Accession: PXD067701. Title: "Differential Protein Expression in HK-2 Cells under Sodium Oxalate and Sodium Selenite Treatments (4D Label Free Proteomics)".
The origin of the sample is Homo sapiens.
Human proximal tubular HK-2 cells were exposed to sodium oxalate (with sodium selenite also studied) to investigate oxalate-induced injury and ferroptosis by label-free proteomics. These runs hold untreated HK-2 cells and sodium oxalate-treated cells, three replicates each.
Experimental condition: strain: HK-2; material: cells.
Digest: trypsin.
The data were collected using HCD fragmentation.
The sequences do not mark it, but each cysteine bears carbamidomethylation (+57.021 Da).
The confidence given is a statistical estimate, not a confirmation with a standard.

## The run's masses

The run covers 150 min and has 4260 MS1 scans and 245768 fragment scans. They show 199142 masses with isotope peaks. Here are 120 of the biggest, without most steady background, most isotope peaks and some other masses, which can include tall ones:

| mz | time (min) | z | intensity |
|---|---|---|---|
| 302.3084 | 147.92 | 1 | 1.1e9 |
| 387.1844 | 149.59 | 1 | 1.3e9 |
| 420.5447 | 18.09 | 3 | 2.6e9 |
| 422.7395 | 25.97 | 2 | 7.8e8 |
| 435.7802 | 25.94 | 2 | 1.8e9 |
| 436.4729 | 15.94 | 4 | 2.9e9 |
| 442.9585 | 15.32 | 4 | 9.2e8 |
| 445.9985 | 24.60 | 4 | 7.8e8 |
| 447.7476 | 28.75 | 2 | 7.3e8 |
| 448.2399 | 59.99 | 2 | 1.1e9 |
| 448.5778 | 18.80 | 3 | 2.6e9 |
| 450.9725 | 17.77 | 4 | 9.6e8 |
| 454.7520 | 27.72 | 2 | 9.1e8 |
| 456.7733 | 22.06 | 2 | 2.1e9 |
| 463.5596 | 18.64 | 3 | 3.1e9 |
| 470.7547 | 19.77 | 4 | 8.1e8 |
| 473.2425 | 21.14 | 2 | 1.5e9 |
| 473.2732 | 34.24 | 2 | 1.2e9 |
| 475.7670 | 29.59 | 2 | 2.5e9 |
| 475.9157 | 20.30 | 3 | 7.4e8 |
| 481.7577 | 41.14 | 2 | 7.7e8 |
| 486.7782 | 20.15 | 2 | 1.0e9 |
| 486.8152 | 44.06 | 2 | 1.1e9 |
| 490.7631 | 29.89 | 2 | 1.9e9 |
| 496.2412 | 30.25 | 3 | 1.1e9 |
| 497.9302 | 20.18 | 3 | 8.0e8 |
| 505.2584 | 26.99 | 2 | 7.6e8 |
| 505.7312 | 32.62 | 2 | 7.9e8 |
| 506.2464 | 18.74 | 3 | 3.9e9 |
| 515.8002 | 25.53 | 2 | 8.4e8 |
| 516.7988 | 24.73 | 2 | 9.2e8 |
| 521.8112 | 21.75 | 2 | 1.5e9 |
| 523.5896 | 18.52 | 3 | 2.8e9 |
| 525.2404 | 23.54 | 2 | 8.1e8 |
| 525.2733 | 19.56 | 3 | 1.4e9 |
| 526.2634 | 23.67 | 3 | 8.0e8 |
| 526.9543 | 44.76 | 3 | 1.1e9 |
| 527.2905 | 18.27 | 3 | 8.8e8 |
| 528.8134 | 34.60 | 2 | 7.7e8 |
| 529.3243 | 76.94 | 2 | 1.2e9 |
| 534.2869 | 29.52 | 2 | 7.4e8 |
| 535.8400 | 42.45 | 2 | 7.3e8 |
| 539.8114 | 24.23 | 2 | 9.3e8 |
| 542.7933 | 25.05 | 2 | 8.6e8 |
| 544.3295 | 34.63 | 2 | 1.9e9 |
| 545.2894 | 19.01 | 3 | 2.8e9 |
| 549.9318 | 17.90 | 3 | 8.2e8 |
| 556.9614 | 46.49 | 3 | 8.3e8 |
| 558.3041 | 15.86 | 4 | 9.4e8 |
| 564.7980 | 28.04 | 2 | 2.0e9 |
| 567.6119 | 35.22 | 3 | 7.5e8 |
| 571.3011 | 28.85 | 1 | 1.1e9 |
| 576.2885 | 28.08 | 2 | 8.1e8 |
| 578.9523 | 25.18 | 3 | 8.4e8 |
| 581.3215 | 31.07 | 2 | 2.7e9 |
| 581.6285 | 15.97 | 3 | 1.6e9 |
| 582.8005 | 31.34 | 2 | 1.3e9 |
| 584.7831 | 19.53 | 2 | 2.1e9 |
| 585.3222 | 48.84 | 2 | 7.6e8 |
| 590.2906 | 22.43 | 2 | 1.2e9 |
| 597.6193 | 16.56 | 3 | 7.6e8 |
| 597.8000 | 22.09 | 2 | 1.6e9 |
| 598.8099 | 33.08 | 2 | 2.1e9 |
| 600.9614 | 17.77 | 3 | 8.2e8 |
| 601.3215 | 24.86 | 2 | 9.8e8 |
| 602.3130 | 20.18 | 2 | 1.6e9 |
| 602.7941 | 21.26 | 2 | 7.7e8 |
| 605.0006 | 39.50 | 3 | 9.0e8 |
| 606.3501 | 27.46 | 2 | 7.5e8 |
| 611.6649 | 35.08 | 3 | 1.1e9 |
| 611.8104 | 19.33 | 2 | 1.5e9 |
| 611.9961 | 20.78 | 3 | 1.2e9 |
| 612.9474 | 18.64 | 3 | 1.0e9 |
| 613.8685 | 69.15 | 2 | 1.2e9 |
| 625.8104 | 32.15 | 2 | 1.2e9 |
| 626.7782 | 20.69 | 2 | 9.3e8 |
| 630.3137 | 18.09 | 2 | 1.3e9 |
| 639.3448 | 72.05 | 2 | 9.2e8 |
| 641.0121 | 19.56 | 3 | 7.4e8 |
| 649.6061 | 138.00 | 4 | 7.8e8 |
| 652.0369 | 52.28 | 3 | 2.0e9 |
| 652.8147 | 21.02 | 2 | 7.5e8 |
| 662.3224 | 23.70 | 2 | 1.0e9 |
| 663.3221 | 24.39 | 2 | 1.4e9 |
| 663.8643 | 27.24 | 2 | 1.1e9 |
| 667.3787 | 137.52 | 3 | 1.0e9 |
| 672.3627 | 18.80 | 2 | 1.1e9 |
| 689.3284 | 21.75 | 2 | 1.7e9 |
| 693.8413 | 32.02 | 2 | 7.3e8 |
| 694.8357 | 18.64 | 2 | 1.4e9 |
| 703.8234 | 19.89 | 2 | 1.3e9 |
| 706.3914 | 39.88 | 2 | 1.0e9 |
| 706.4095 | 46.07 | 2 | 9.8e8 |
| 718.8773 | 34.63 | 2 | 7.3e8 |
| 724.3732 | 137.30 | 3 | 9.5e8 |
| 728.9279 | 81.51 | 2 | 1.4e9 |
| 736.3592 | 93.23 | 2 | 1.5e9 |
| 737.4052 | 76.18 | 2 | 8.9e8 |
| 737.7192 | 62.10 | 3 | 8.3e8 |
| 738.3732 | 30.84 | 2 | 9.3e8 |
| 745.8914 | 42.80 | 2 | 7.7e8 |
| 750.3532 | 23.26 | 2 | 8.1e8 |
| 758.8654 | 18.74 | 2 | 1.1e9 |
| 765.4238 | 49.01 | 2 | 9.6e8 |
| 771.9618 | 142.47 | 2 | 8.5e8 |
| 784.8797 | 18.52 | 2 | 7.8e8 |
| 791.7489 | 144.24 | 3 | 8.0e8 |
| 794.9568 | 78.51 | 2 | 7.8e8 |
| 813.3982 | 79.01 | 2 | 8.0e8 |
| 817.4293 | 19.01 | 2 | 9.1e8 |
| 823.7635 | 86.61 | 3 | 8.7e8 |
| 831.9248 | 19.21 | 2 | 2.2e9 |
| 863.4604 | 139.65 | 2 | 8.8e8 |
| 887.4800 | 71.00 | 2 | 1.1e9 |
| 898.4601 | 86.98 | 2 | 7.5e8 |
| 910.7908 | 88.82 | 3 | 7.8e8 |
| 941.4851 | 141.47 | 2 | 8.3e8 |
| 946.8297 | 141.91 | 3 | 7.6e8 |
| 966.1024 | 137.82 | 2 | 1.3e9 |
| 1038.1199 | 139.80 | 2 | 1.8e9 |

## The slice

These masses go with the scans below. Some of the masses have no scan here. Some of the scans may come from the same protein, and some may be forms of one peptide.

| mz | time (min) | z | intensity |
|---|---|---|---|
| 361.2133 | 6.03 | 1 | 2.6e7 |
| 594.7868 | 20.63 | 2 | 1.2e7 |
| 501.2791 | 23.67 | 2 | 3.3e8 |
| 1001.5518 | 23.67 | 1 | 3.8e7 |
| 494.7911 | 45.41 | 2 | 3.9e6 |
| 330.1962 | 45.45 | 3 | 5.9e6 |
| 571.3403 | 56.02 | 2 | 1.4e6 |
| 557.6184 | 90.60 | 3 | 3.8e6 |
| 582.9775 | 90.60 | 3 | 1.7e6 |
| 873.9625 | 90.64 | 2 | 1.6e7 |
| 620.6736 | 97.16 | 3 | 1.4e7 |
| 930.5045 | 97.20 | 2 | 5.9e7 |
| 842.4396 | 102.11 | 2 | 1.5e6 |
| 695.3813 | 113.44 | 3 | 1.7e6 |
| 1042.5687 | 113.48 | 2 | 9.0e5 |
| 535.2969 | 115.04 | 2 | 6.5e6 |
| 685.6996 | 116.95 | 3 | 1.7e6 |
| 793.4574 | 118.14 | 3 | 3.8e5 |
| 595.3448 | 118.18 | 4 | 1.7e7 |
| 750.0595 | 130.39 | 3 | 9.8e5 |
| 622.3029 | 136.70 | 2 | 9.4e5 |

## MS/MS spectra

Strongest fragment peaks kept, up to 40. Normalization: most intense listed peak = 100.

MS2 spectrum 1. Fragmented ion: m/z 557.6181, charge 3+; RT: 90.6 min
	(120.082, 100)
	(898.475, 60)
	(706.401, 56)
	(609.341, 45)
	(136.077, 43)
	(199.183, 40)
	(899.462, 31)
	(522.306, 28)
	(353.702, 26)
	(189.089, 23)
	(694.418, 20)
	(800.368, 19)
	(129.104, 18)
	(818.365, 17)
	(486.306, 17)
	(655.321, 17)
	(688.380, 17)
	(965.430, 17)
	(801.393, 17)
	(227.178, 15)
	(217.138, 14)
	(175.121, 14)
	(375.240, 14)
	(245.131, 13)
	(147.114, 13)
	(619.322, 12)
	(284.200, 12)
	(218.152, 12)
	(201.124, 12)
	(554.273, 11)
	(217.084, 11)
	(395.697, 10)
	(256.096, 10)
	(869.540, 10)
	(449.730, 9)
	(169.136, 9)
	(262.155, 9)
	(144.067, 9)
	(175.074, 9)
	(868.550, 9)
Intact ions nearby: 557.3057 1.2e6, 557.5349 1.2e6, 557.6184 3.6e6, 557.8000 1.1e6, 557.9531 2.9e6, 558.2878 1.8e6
Ions assigned:
120.082 → immonium F
136.077 → immonium Y
175.074 → a2
175.121 → y1
189.089 → int ST
201.124 → int LS
245.131 → y2-NH3
262.155 → y2
353.702 → y6++
375.240 → y3
522.306 → y4
554.273 → b5
609.341 → y5
619.322 → y10-NH3++
655.321 → b6
688.380 → y6-H2O
706.401 → y6
800.368 → b7-H2O
818.365 → b7
965.430 → b8
First choice: DSTLHTYFPSFLSR
Estimated confidence: almost certain
Other possibilities: nothing close

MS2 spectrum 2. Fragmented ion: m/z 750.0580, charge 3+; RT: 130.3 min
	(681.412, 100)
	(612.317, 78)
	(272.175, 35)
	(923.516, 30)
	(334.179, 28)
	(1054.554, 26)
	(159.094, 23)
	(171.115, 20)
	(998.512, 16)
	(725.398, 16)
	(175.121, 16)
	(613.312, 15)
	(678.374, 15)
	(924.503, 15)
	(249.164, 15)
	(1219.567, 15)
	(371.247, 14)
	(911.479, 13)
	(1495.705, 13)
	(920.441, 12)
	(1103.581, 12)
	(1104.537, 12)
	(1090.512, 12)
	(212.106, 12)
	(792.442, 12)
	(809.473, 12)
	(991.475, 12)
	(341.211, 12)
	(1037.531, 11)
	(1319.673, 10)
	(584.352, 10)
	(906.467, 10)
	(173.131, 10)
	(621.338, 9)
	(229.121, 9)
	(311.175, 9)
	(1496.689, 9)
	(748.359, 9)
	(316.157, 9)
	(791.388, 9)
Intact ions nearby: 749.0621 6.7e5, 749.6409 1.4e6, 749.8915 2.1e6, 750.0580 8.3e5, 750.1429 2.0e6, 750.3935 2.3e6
Ions assigned:
159.094 → immonium W
175.121 → y1
612.317 → y5
678.374 → b5
725.398 → y6
911.479 → y7
998.512 → y8
1037.531 → b18++
1103.581 → b10
1319.673 → b12-H2O
First choice: LQWHLPEGAAFSWLPNPER
Estimated confidence: highly likely
Other possibilities: nothing close
Likely interfering peptide: AVYLGELPHDQDVVEYIMNQPNVVPR (4+, m/z 749.64): b2 171.115, y2 272.175, b3 334.179, y3 371.247, y6 681.412, y7 809.473, y8 923.516, y9 1054.554

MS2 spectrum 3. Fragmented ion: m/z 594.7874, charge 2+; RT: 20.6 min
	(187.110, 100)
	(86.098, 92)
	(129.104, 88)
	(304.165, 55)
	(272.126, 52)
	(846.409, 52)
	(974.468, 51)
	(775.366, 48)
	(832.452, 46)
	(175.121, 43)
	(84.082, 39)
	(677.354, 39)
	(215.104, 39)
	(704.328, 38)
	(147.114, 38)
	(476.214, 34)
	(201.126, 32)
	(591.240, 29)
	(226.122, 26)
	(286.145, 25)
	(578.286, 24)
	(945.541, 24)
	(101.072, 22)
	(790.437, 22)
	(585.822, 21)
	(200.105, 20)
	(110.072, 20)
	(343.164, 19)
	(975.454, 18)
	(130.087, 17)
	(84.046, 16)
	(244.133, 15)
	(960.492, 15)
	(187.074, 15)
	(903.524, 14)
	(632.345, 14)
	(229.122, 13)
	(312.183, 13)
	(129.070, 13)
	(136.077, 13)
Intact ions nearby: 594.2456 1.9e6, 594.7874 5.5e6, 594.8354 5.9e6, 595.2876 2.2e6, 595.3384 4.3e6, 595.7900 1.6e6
Ions assigned:
84.046 → immonium E-H2O
86.098 → immonium L/I
175.121 → y1
200.105 → int AAG
272.126 → int GVD
304.165 → y2
343.164 → b3
704.328 → y6
775.366 → y7
846.409 → y8
First choice: DNLAAGVDEER
Estimated confidence: almost certain
Other possibilities: nothing close

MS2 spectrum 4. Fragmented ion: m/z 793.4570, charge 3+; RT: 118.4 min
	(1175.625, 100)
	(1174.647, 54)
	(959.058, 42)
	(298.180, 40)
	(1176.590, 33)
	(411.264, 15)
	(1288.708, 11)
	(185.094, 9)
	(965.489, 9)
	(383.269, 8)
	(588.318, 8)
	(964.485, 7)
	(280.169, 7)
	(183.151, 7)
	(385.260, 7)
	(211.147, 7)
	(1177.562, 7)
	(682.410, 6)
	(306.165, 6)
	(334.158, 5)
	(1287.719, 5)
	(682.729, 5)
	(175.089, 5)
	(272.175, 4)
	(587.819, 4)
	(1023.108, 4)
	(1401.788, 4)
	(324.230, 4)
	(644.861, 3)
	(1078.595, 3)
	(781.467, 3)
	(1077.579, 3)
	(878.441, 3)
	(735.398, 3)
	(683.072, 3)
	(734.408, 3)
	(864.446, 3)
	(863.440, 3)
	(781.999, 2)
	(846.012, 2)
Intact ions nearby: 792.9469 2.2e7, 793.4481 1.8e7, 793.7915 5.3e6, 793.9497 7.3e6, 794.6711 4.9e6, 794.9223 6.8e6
Ions assigned:
306.165 → a2
334.158 → b2
682.410 → y18+++
781.467 → y14++
846.012 → y15++
959.058 → y17++
1023.108 → y18++
First choice: FWKPEEPIEVIRPDIAALVR
Estimated confidence: about even
Other possibilities: nothing close

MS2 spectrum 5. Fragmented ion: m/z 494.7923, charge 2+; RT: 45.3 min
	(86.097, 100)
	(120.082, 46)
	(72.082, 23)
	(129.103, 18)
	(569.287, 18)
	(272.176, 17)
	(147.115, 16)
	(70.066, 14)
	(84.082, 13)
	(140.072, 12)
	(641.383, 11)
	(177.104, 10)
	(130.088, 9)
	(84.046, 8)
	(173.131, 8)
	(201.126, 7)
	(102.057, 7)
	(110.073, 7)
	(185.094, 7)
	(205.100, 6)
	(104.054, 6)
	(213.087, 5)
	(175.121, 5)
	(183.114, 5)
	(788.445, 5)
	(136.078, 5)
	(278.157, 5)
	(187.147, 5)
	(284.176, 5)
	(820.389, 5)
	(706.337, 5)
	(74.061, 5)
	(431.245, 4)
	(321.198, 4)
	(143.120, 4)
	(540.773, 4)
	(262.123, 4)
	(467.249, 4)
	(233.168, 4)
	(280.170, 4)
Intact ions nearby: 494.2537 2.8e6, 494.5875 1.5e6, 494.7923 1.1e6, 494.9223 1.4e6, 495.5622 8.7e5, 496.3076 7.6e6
Ions assigned:
70.066 → immonium P
72.082 → immonium V
74.061 → immonium T
84.082 → immonium K-NH3
86.097 → immonium L/I
110.073 → immonium H
120.082 → immonium F
129.103 → y1-H2O
130.088 → y1-NH3
147.115 → y1
173.131 → a2
183.114 → b2-H2O
201.126 → b2
284.176 → y2
321.198 → y5++
431.245 → y3
641.383 → y5
788.445 → y6
First choice: VTFPIFHK
Estimated confidence: almost certain
Other possibilities: nothing close

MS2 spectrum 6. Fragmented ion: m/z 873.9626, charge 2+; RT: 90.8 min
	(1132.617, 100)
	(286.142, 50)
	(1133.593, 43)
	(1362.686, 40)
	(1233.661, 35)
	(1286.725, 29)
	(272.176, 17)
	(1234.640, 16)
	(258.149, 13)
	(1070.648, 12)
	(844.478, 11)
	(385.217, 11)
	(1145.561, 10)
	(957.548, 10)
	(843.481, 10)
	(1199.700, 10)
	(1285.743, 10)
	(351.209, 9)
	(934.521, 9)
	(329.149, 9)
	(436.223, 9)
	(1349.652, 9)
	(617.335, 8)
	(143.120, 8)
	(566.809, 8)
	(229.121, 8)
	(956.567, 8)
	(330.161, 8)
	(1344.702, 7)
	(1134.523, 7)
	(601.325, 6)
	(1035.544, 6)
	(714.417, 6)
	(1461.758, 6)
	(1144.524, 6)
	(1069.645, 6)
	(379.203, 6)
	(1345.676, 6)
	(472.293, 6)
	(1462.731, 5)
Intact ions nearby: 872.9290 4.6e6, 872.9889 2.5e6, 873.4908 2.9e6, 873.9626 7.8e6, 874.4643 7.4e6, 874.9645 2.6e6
Ions assigned:
229.121 → int VE
258.149 → a3
272.176 → y2
286.142 → b3
385.217 → b4
472.293 → y4
566.809 → y10++
601.325 → y5
617.335 → y11++
714.417 → y6
934.521 → y8
1035.544 → y9
1132.617 → y10
1233.661 → y11
1344.702 → y12-H2O
1345.676 → y12-NH3
1362.686 → y12
1461.758 → y13
First choice: DGLVETPTGYIESLPR
Estimated confidence: almost certain
Other possibilities: nothing close

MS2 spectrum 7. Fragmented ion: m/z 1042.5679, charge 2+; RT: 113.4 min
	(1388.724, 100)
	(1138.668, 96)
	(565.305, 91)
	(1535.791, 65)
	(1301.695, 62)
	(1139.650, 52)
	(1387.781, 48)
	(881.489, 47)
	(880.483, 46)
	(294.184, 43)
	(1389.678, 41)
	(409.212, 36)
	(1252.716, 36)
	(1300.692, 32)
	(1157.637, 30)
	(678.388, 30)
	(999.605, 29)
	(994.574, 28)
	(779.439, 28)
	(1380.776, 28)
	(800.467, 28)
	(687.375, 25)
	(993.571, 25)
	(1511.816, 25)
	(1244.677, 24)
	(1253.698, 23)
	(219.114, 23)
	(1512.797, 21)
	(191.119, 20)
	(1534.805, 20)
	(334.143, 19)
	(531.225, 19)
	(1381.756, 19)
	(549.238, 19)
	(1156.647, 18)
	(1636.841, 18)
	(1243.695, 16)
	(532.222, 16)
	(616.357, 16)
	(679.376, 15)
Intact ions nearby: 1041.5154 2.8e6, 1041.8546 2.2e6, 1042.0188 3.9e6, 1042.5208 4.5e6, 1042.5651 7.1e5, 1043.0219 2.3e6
Ions assigned:
616.357 → y5
687.375 → y6
800.467 → y7
1138.668 → y10
1252.716 → y11
1380.776 → y12
1511.816 → y13
First choice: LTVQMMQNPQILAALQER
Estimated confidence: highly likely
Other possibilities: nothing close

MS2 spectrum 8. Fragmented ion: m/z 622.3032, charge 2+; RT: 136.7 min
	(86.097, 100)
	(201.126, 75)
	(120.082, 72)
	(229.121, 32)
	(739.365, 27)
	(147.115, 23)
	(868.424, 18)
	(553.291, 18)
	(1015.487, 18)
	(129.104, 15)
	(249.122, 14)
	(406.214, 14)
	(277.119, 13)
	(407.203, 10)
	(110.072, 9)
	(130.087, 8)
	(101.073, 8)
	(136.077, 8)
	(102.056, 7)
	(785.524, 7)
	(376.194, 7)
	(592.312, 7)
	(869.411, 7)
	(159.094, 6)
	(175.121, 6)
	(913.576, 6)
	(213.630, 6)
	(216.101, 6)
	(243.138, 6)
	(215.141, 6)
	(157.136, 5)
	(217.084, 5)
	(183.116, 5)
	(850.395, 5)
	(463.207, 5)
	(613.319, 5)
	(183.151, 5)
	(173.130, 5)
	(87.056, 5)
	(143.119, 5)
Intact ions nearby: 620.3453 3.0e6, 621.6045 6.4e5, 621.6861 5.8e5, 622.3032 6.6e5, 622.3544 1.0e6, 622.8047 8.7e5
Ions assigned:
86.097 → immonium L/I
102.056 → immonium E
120.082 → immonium F
129.104 → y1-H2O
130.087 → y1-NH3
147.115 → y1
159.094 → immonium W
201.126 → a2
229.121 → b2
376.194 → b3
406.214 → y3
463.207 → int FEW
553.291 → y4
739.365 → y5
850.395 → y6-H2O
868.424 → y6
1015.487 → y7
First choice: DLFEWFCVK
Estimated confidence: almost certain
Other possibilities: nothing close

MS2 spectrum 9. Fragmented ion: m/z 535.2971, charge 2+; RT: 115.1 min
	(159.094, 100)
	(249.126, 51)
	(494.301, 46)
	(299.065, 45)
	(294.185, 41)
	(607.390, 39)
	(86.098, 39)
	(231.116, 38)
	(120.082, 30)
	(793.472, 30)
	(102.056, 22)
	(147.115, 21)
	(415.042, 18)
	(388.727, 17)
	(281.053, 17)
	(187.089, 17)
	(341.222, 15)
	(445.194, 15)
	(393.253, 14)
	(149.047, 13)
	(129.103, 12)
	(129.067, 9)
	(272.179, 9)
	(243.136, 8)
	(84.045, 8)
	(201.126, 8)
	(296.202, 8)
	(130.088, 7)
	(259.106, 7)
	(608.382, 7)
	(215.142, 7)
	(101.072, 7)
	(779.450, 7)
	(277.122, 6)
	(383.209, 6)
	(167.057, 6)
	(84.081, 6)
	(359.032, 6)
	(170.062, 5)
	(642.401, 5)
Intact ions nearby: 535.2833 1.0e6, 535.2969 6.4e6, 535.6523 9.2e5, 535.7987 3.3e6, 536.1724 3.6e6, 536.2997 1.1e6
Ions assigned:
84.045 → immonium E-H2O
84.081 → immonium K-NH3
86.098 → immonium L/I
102.056 → a1
120.082 → immonium F
129.103 → y1-H2O
130.088 → y1-NH3
147.115 → y1
159.094 → immonium W
201.126 → int TV
215.142 → int LT
249.126 → a2
259.106 → b2-H2O
277.122 → b2
294.185 → y2
388.727 → y6-NH3++
393.253 → y3
445.194 → b3-H2O
494.301 → y4
607.390 → y5
793.472 → y6
First choice: EFWLTVFK
Estimated confidence: almost certain
Other possibilities: nothing close

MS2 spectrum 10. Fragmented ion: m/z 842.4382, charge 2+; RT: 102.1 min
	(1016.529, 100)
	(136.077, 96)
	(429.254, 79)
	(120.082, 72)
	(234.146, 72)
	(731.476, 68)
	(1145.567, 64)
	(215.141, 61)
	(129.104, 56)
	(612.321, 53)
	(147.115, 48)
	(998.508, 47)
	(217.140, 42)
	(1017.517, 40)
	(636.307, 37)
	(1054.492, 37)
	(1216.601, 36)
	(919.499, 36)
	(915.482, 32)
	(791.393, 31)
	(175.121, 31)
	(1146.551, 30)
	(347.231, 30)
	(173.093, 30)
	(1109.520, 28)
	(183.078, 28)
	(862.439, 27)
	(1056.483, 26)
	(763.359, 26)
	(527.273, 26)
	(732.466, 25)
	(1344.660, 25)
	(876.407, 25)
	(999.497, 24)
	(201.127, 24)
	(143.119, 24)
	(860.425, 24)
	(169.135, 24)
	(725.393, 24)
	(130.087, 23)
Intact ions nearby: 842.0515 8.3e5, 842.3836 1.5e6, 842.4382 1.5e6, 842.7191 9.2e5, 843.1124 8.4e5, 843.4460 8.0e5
Relative to scan 2, this peptide measures about 564.29 Da lighter. Recurring here: that scan's y1, y5, y6 and y8.
Ions assigned:
120.082 → immonium F
175.121 → y1
612.321 → y5
725.393 → y6
998.508 → y8
1145.567 → y9
1216.601 → y10
1344.660 → y12
First choice: LPEGAAFSWLPNPER
Estimated confidence: almost certain
Other possibilities: nothing close

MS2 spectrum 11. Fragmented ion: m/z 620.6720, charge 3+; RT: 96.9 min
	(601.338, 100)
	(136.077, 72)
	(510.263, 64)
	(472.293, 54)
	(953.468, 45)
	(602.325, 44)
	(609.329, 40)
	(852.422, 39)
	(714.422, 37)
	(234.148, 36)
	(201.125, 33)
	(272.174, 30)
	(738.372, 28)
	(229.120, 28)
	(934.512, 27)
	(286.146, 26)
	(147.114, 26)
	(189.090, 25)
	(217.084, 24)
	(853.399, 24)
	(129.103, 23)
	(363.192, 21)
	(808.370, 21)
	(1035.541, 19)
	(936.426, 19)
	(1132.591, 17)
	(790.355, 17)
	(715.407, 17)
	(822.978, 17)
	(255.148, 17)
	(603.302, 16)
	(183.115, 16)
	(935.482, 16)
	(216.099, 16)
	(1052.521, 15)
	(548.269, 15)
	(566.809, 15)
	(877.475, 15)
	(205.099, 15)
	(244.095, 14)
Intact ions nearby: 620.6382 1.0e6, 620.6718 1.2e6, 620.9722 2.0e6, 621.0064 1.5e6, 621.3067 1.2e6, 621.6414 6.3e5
Compared with scan 6, this peptide measures about 113.08 Da heavier. The peaks in common include scan 6's y2, y4, y5, y6, y8, y9, y10 and y10++.
Ions assigned:
136.077 → immonium Y
189.090 → int ES-CO
201.125 → a2
217.084 → int ES
229.120 → b2
255.148 → y2-NH3
272.174 → y2
286.146 → b3
472.293 → y4
566.809 → y10++
601.338 → y5
609.329 → b6-H2O
714.422 → y6
877.475 → y7
934.512 → y8
1035.541 → y9
1132.591 → y10
First choice: LDGLVETPTGYIESLPR
Estimated confidence: almost certain
Other possibilities: nothing close

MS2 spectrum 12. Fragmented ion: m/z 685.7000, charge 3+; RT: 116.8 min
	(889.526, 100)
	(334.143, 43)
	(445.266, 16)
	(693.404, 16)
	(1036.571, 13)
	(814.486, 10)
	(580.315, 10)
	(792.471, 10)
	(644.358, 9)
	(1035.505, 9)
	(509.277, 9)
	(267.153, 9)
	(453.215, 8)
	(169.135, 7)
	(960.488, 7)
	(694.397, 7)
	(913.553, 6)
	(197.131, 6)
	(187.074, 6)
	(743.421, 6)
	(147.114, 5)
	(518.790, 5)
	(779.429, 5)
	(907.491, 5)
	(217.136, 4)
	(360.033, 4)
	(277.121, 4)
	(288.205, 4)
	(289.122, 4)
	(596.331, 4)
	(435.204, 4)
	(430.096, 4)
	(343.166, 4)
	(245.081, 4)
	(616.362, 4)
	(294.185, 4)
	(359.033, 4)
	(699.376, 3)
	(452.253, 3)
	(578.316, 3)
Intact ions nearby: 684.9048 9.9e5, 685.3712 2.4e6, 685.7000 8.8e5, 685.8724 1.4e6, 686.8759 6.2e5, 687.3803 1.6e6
Ions assigned:
147.114 → y1
616.362 → a6
644.358 → b6
779.429 → y6
907.491 → y7
1035.505 → b9
First choice: YRGPGIFEDLQNYILEK
Estimated confidence: highly likely
Other possibilities: nothing close

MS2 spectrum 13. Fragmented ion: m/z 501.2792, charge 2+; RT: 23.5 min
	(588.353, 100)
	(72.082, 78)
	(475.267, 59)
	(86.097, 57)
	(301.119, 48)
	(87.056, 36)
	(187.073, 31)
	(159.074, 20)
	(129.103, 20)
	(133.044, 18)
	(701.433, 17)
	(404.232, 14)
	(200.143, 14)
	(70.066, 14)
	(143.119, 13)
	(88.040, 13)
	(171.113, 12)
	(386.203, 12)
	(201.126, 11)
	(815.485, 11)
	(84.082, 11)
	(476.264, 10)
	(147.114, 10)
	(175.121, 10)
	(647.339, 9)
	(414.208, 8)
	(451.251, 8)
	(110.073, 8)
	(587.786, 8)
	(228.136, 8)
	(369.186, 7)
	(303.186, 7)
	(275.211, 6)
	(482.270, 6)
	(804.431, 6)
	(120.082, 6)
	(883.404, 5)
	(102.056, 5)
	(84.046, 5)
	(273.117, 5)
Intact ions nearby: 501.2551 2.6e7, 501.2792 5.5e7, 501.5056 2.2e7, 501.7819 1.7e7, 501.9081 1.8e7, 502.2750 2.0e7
Ions assigned:
72.082 → immonium V
86.097 → immonium L/I
87.056 → immonium N
88.040 → immonium D
143.119 → int GL-CO
171.113 → int GL
175.121 → y1
187.073 → b2
200.143 → int LN-CO
228.136 → int LN
301.119 → b4
414.208 → b5
475.267 → y4
588.353 → y5
701.433 → y6
815.485 → y8
First choice: ADGGLLNSVR
Estimated confidence: almost certain
Other possibilities: nothing close

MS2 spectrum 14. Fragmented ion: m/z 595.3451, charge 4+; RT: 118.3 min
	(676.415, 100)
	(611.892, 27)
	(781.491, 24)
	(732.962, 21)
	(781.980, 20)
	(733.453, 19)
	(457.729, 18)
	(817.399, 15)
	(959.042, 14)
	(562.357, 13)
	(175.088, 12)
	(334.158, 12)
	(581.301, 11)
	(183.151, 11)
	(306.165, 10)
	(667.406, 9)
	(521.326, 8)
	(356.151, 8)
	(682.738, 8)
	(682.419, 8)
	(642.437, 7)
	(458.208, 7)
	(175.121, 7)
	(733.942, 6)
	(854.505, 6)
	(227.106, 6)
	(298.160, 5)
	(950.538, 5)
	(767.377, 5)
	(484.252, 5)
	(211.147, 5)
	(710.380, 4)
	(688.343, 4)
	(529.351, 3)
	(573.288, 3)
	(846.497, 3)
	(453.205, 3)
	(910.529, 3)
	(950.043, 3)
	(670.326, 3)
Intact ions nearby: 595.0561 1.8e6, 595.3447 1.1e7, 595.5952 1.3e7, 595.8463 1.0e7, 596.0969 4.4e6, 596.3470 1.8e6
Ions assigned:
175.121 → y1
183.151 → int PI-CO
211.147 → int PI
227.106 → int PE
306.165 → a2
334.158 → b2
356.151 → int PEE
453.205 → int PEEP
457.729 → b7++
521.326 → y14+++
529.351 → y5
562.357 → y10++
611.892 → y11++
642.437 → y6
667.406 → y12-H2O++
676.415 → y12++
688.343 → b5
732.962 → y13++
781.491 → y14++
817.399 → b6
910.529 → y16++
950.043 → y17-H2O++
950.538 → y17-NH3++
959.042 → y17++
First choice: FWKPEEPIEVIRPDIAALVR
Estimated confidence: almost certain
Other possibilities: nothing close

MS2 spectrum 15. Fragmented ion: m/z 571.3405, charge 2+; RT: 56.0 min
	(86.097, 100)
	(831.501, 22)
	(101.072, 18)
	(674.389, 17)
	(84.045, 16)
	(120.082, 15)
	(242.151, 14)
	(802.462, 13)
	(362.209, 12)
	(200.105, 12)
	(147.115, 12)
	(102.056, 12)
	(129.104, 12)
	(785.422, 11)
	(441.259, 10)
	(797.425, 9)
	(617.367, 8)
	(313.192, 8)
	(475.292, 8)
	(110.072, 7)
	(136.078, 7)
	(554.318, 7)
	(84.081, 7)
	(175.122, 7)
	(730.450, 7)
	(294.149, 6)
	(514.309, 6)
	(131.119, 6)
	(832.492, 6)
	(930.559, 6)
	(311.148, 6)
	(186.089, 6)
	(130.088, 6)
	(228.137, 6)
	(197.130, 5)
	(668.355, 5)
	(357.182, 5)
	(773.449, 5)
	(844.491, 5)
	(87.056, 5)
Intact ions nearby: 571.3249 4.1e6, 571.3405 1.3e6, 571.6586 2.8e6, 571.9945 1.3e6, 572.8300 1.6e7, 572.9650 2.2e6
Ions assigned:
84.045 → immonium E-H2O
86.097 → immonium L/I
87.056 → a1
102.056 → immonium E
175.122 → y1
294.149 → b3-NH3
514.309 → y9++
617.367 → y5
730.450 → y6
831.501 → y7
930.559 → y8
First choice: NPVTLETVLR
Estimated confidence: almost certain
Other possibilities: nothing close

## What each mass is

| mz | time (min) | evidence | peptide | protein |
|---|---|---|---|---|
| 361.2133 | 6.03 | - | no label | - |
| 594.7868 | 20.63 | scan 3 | DNLAAGVDEER | TMX4 |
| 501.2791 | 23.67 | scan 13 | ADGGLLNSVR | DNAH5 |
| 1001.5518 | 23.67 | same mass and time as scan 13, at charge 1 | ADGGLLNSVR | DNAH5 |
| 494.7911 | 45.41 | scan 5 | VTFPIFHK | GPX8 |
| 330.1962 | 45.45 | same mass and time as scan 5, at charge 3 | VTFPIFHK | GPX8 |
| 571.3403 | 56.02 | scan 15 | NPVTLETVLR | MYO19 |
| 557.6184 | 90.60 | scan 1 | DSTLHTYFPSFLSR | TMEM214 |
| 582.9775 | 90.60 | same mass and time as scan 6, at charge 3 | DGLVETPTGYIESLPR | NAP1L1 |
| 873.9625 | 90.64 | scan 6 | DGLVETPTGYIESLPR | NAP1L1 |
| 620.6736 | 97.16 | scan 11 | LDGLVETPTGYIESLPR | NAP1L1 |
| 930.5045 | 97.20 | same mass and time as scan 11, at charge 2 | LDGLVETPTGYIESLPR | NAP1L1 |
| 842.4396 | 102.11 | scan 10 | LPEGAAFSWLPNPER | MYO19 |
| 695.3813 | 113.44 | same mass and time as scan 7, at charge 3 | LTVQMMQNPQILAALQER | NAP1L1 |
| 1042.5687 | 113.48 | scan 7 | LTVQMMQNPQILAALQER | NAP1L1 |
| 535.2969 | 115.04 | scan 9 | EFWLTVFK | NAP1L1 |
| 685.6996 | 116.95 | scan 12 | YRGPGIFEDLQNYILEK | TMX4 |
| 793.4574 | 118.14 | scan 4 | FWKPEEPIEVIRPDIAALVR (uncertain) | GPX8, if the peptide is right |
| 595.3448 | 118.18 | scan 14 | FWKPEEPIEVIRPDIAALVR | GPX8 |
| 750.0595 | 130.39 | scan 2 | LQWHLPEGAAFSWLPNPER | MYO19 |
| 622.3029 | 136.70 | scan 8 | DLFEWFCVK | CRELD2 |

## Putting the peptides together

- Scans 2, 10 and 15: 3 peptides of Unconventional myosin-XIX (MYO19, Q96H55). These scans cover residues 44-53 and 251-269 of its 970 residues.
- Scans 3 and 12: 2 peptides of Thioredoxin-related transmembrane protein 4 (TMX4, Q9H1E5). These scans cover residues 122-138 and 283-293 of its 349 residues.
- Scans 5 and 14: 2 peptides of Probable glutathione peroxidase 8 (GPX8, Q8TED1). These scans cover residues 132-139 and 180-199 of its 209 residues. Scan 4 may belong here too.
- Scans 6, 7, 9 and 11: 4 peptides of Nucleosome assembly protein 1-like 1 (NAP1L1, P55209). These scans cover residues 38-72 and 169-176 of its 391 residues.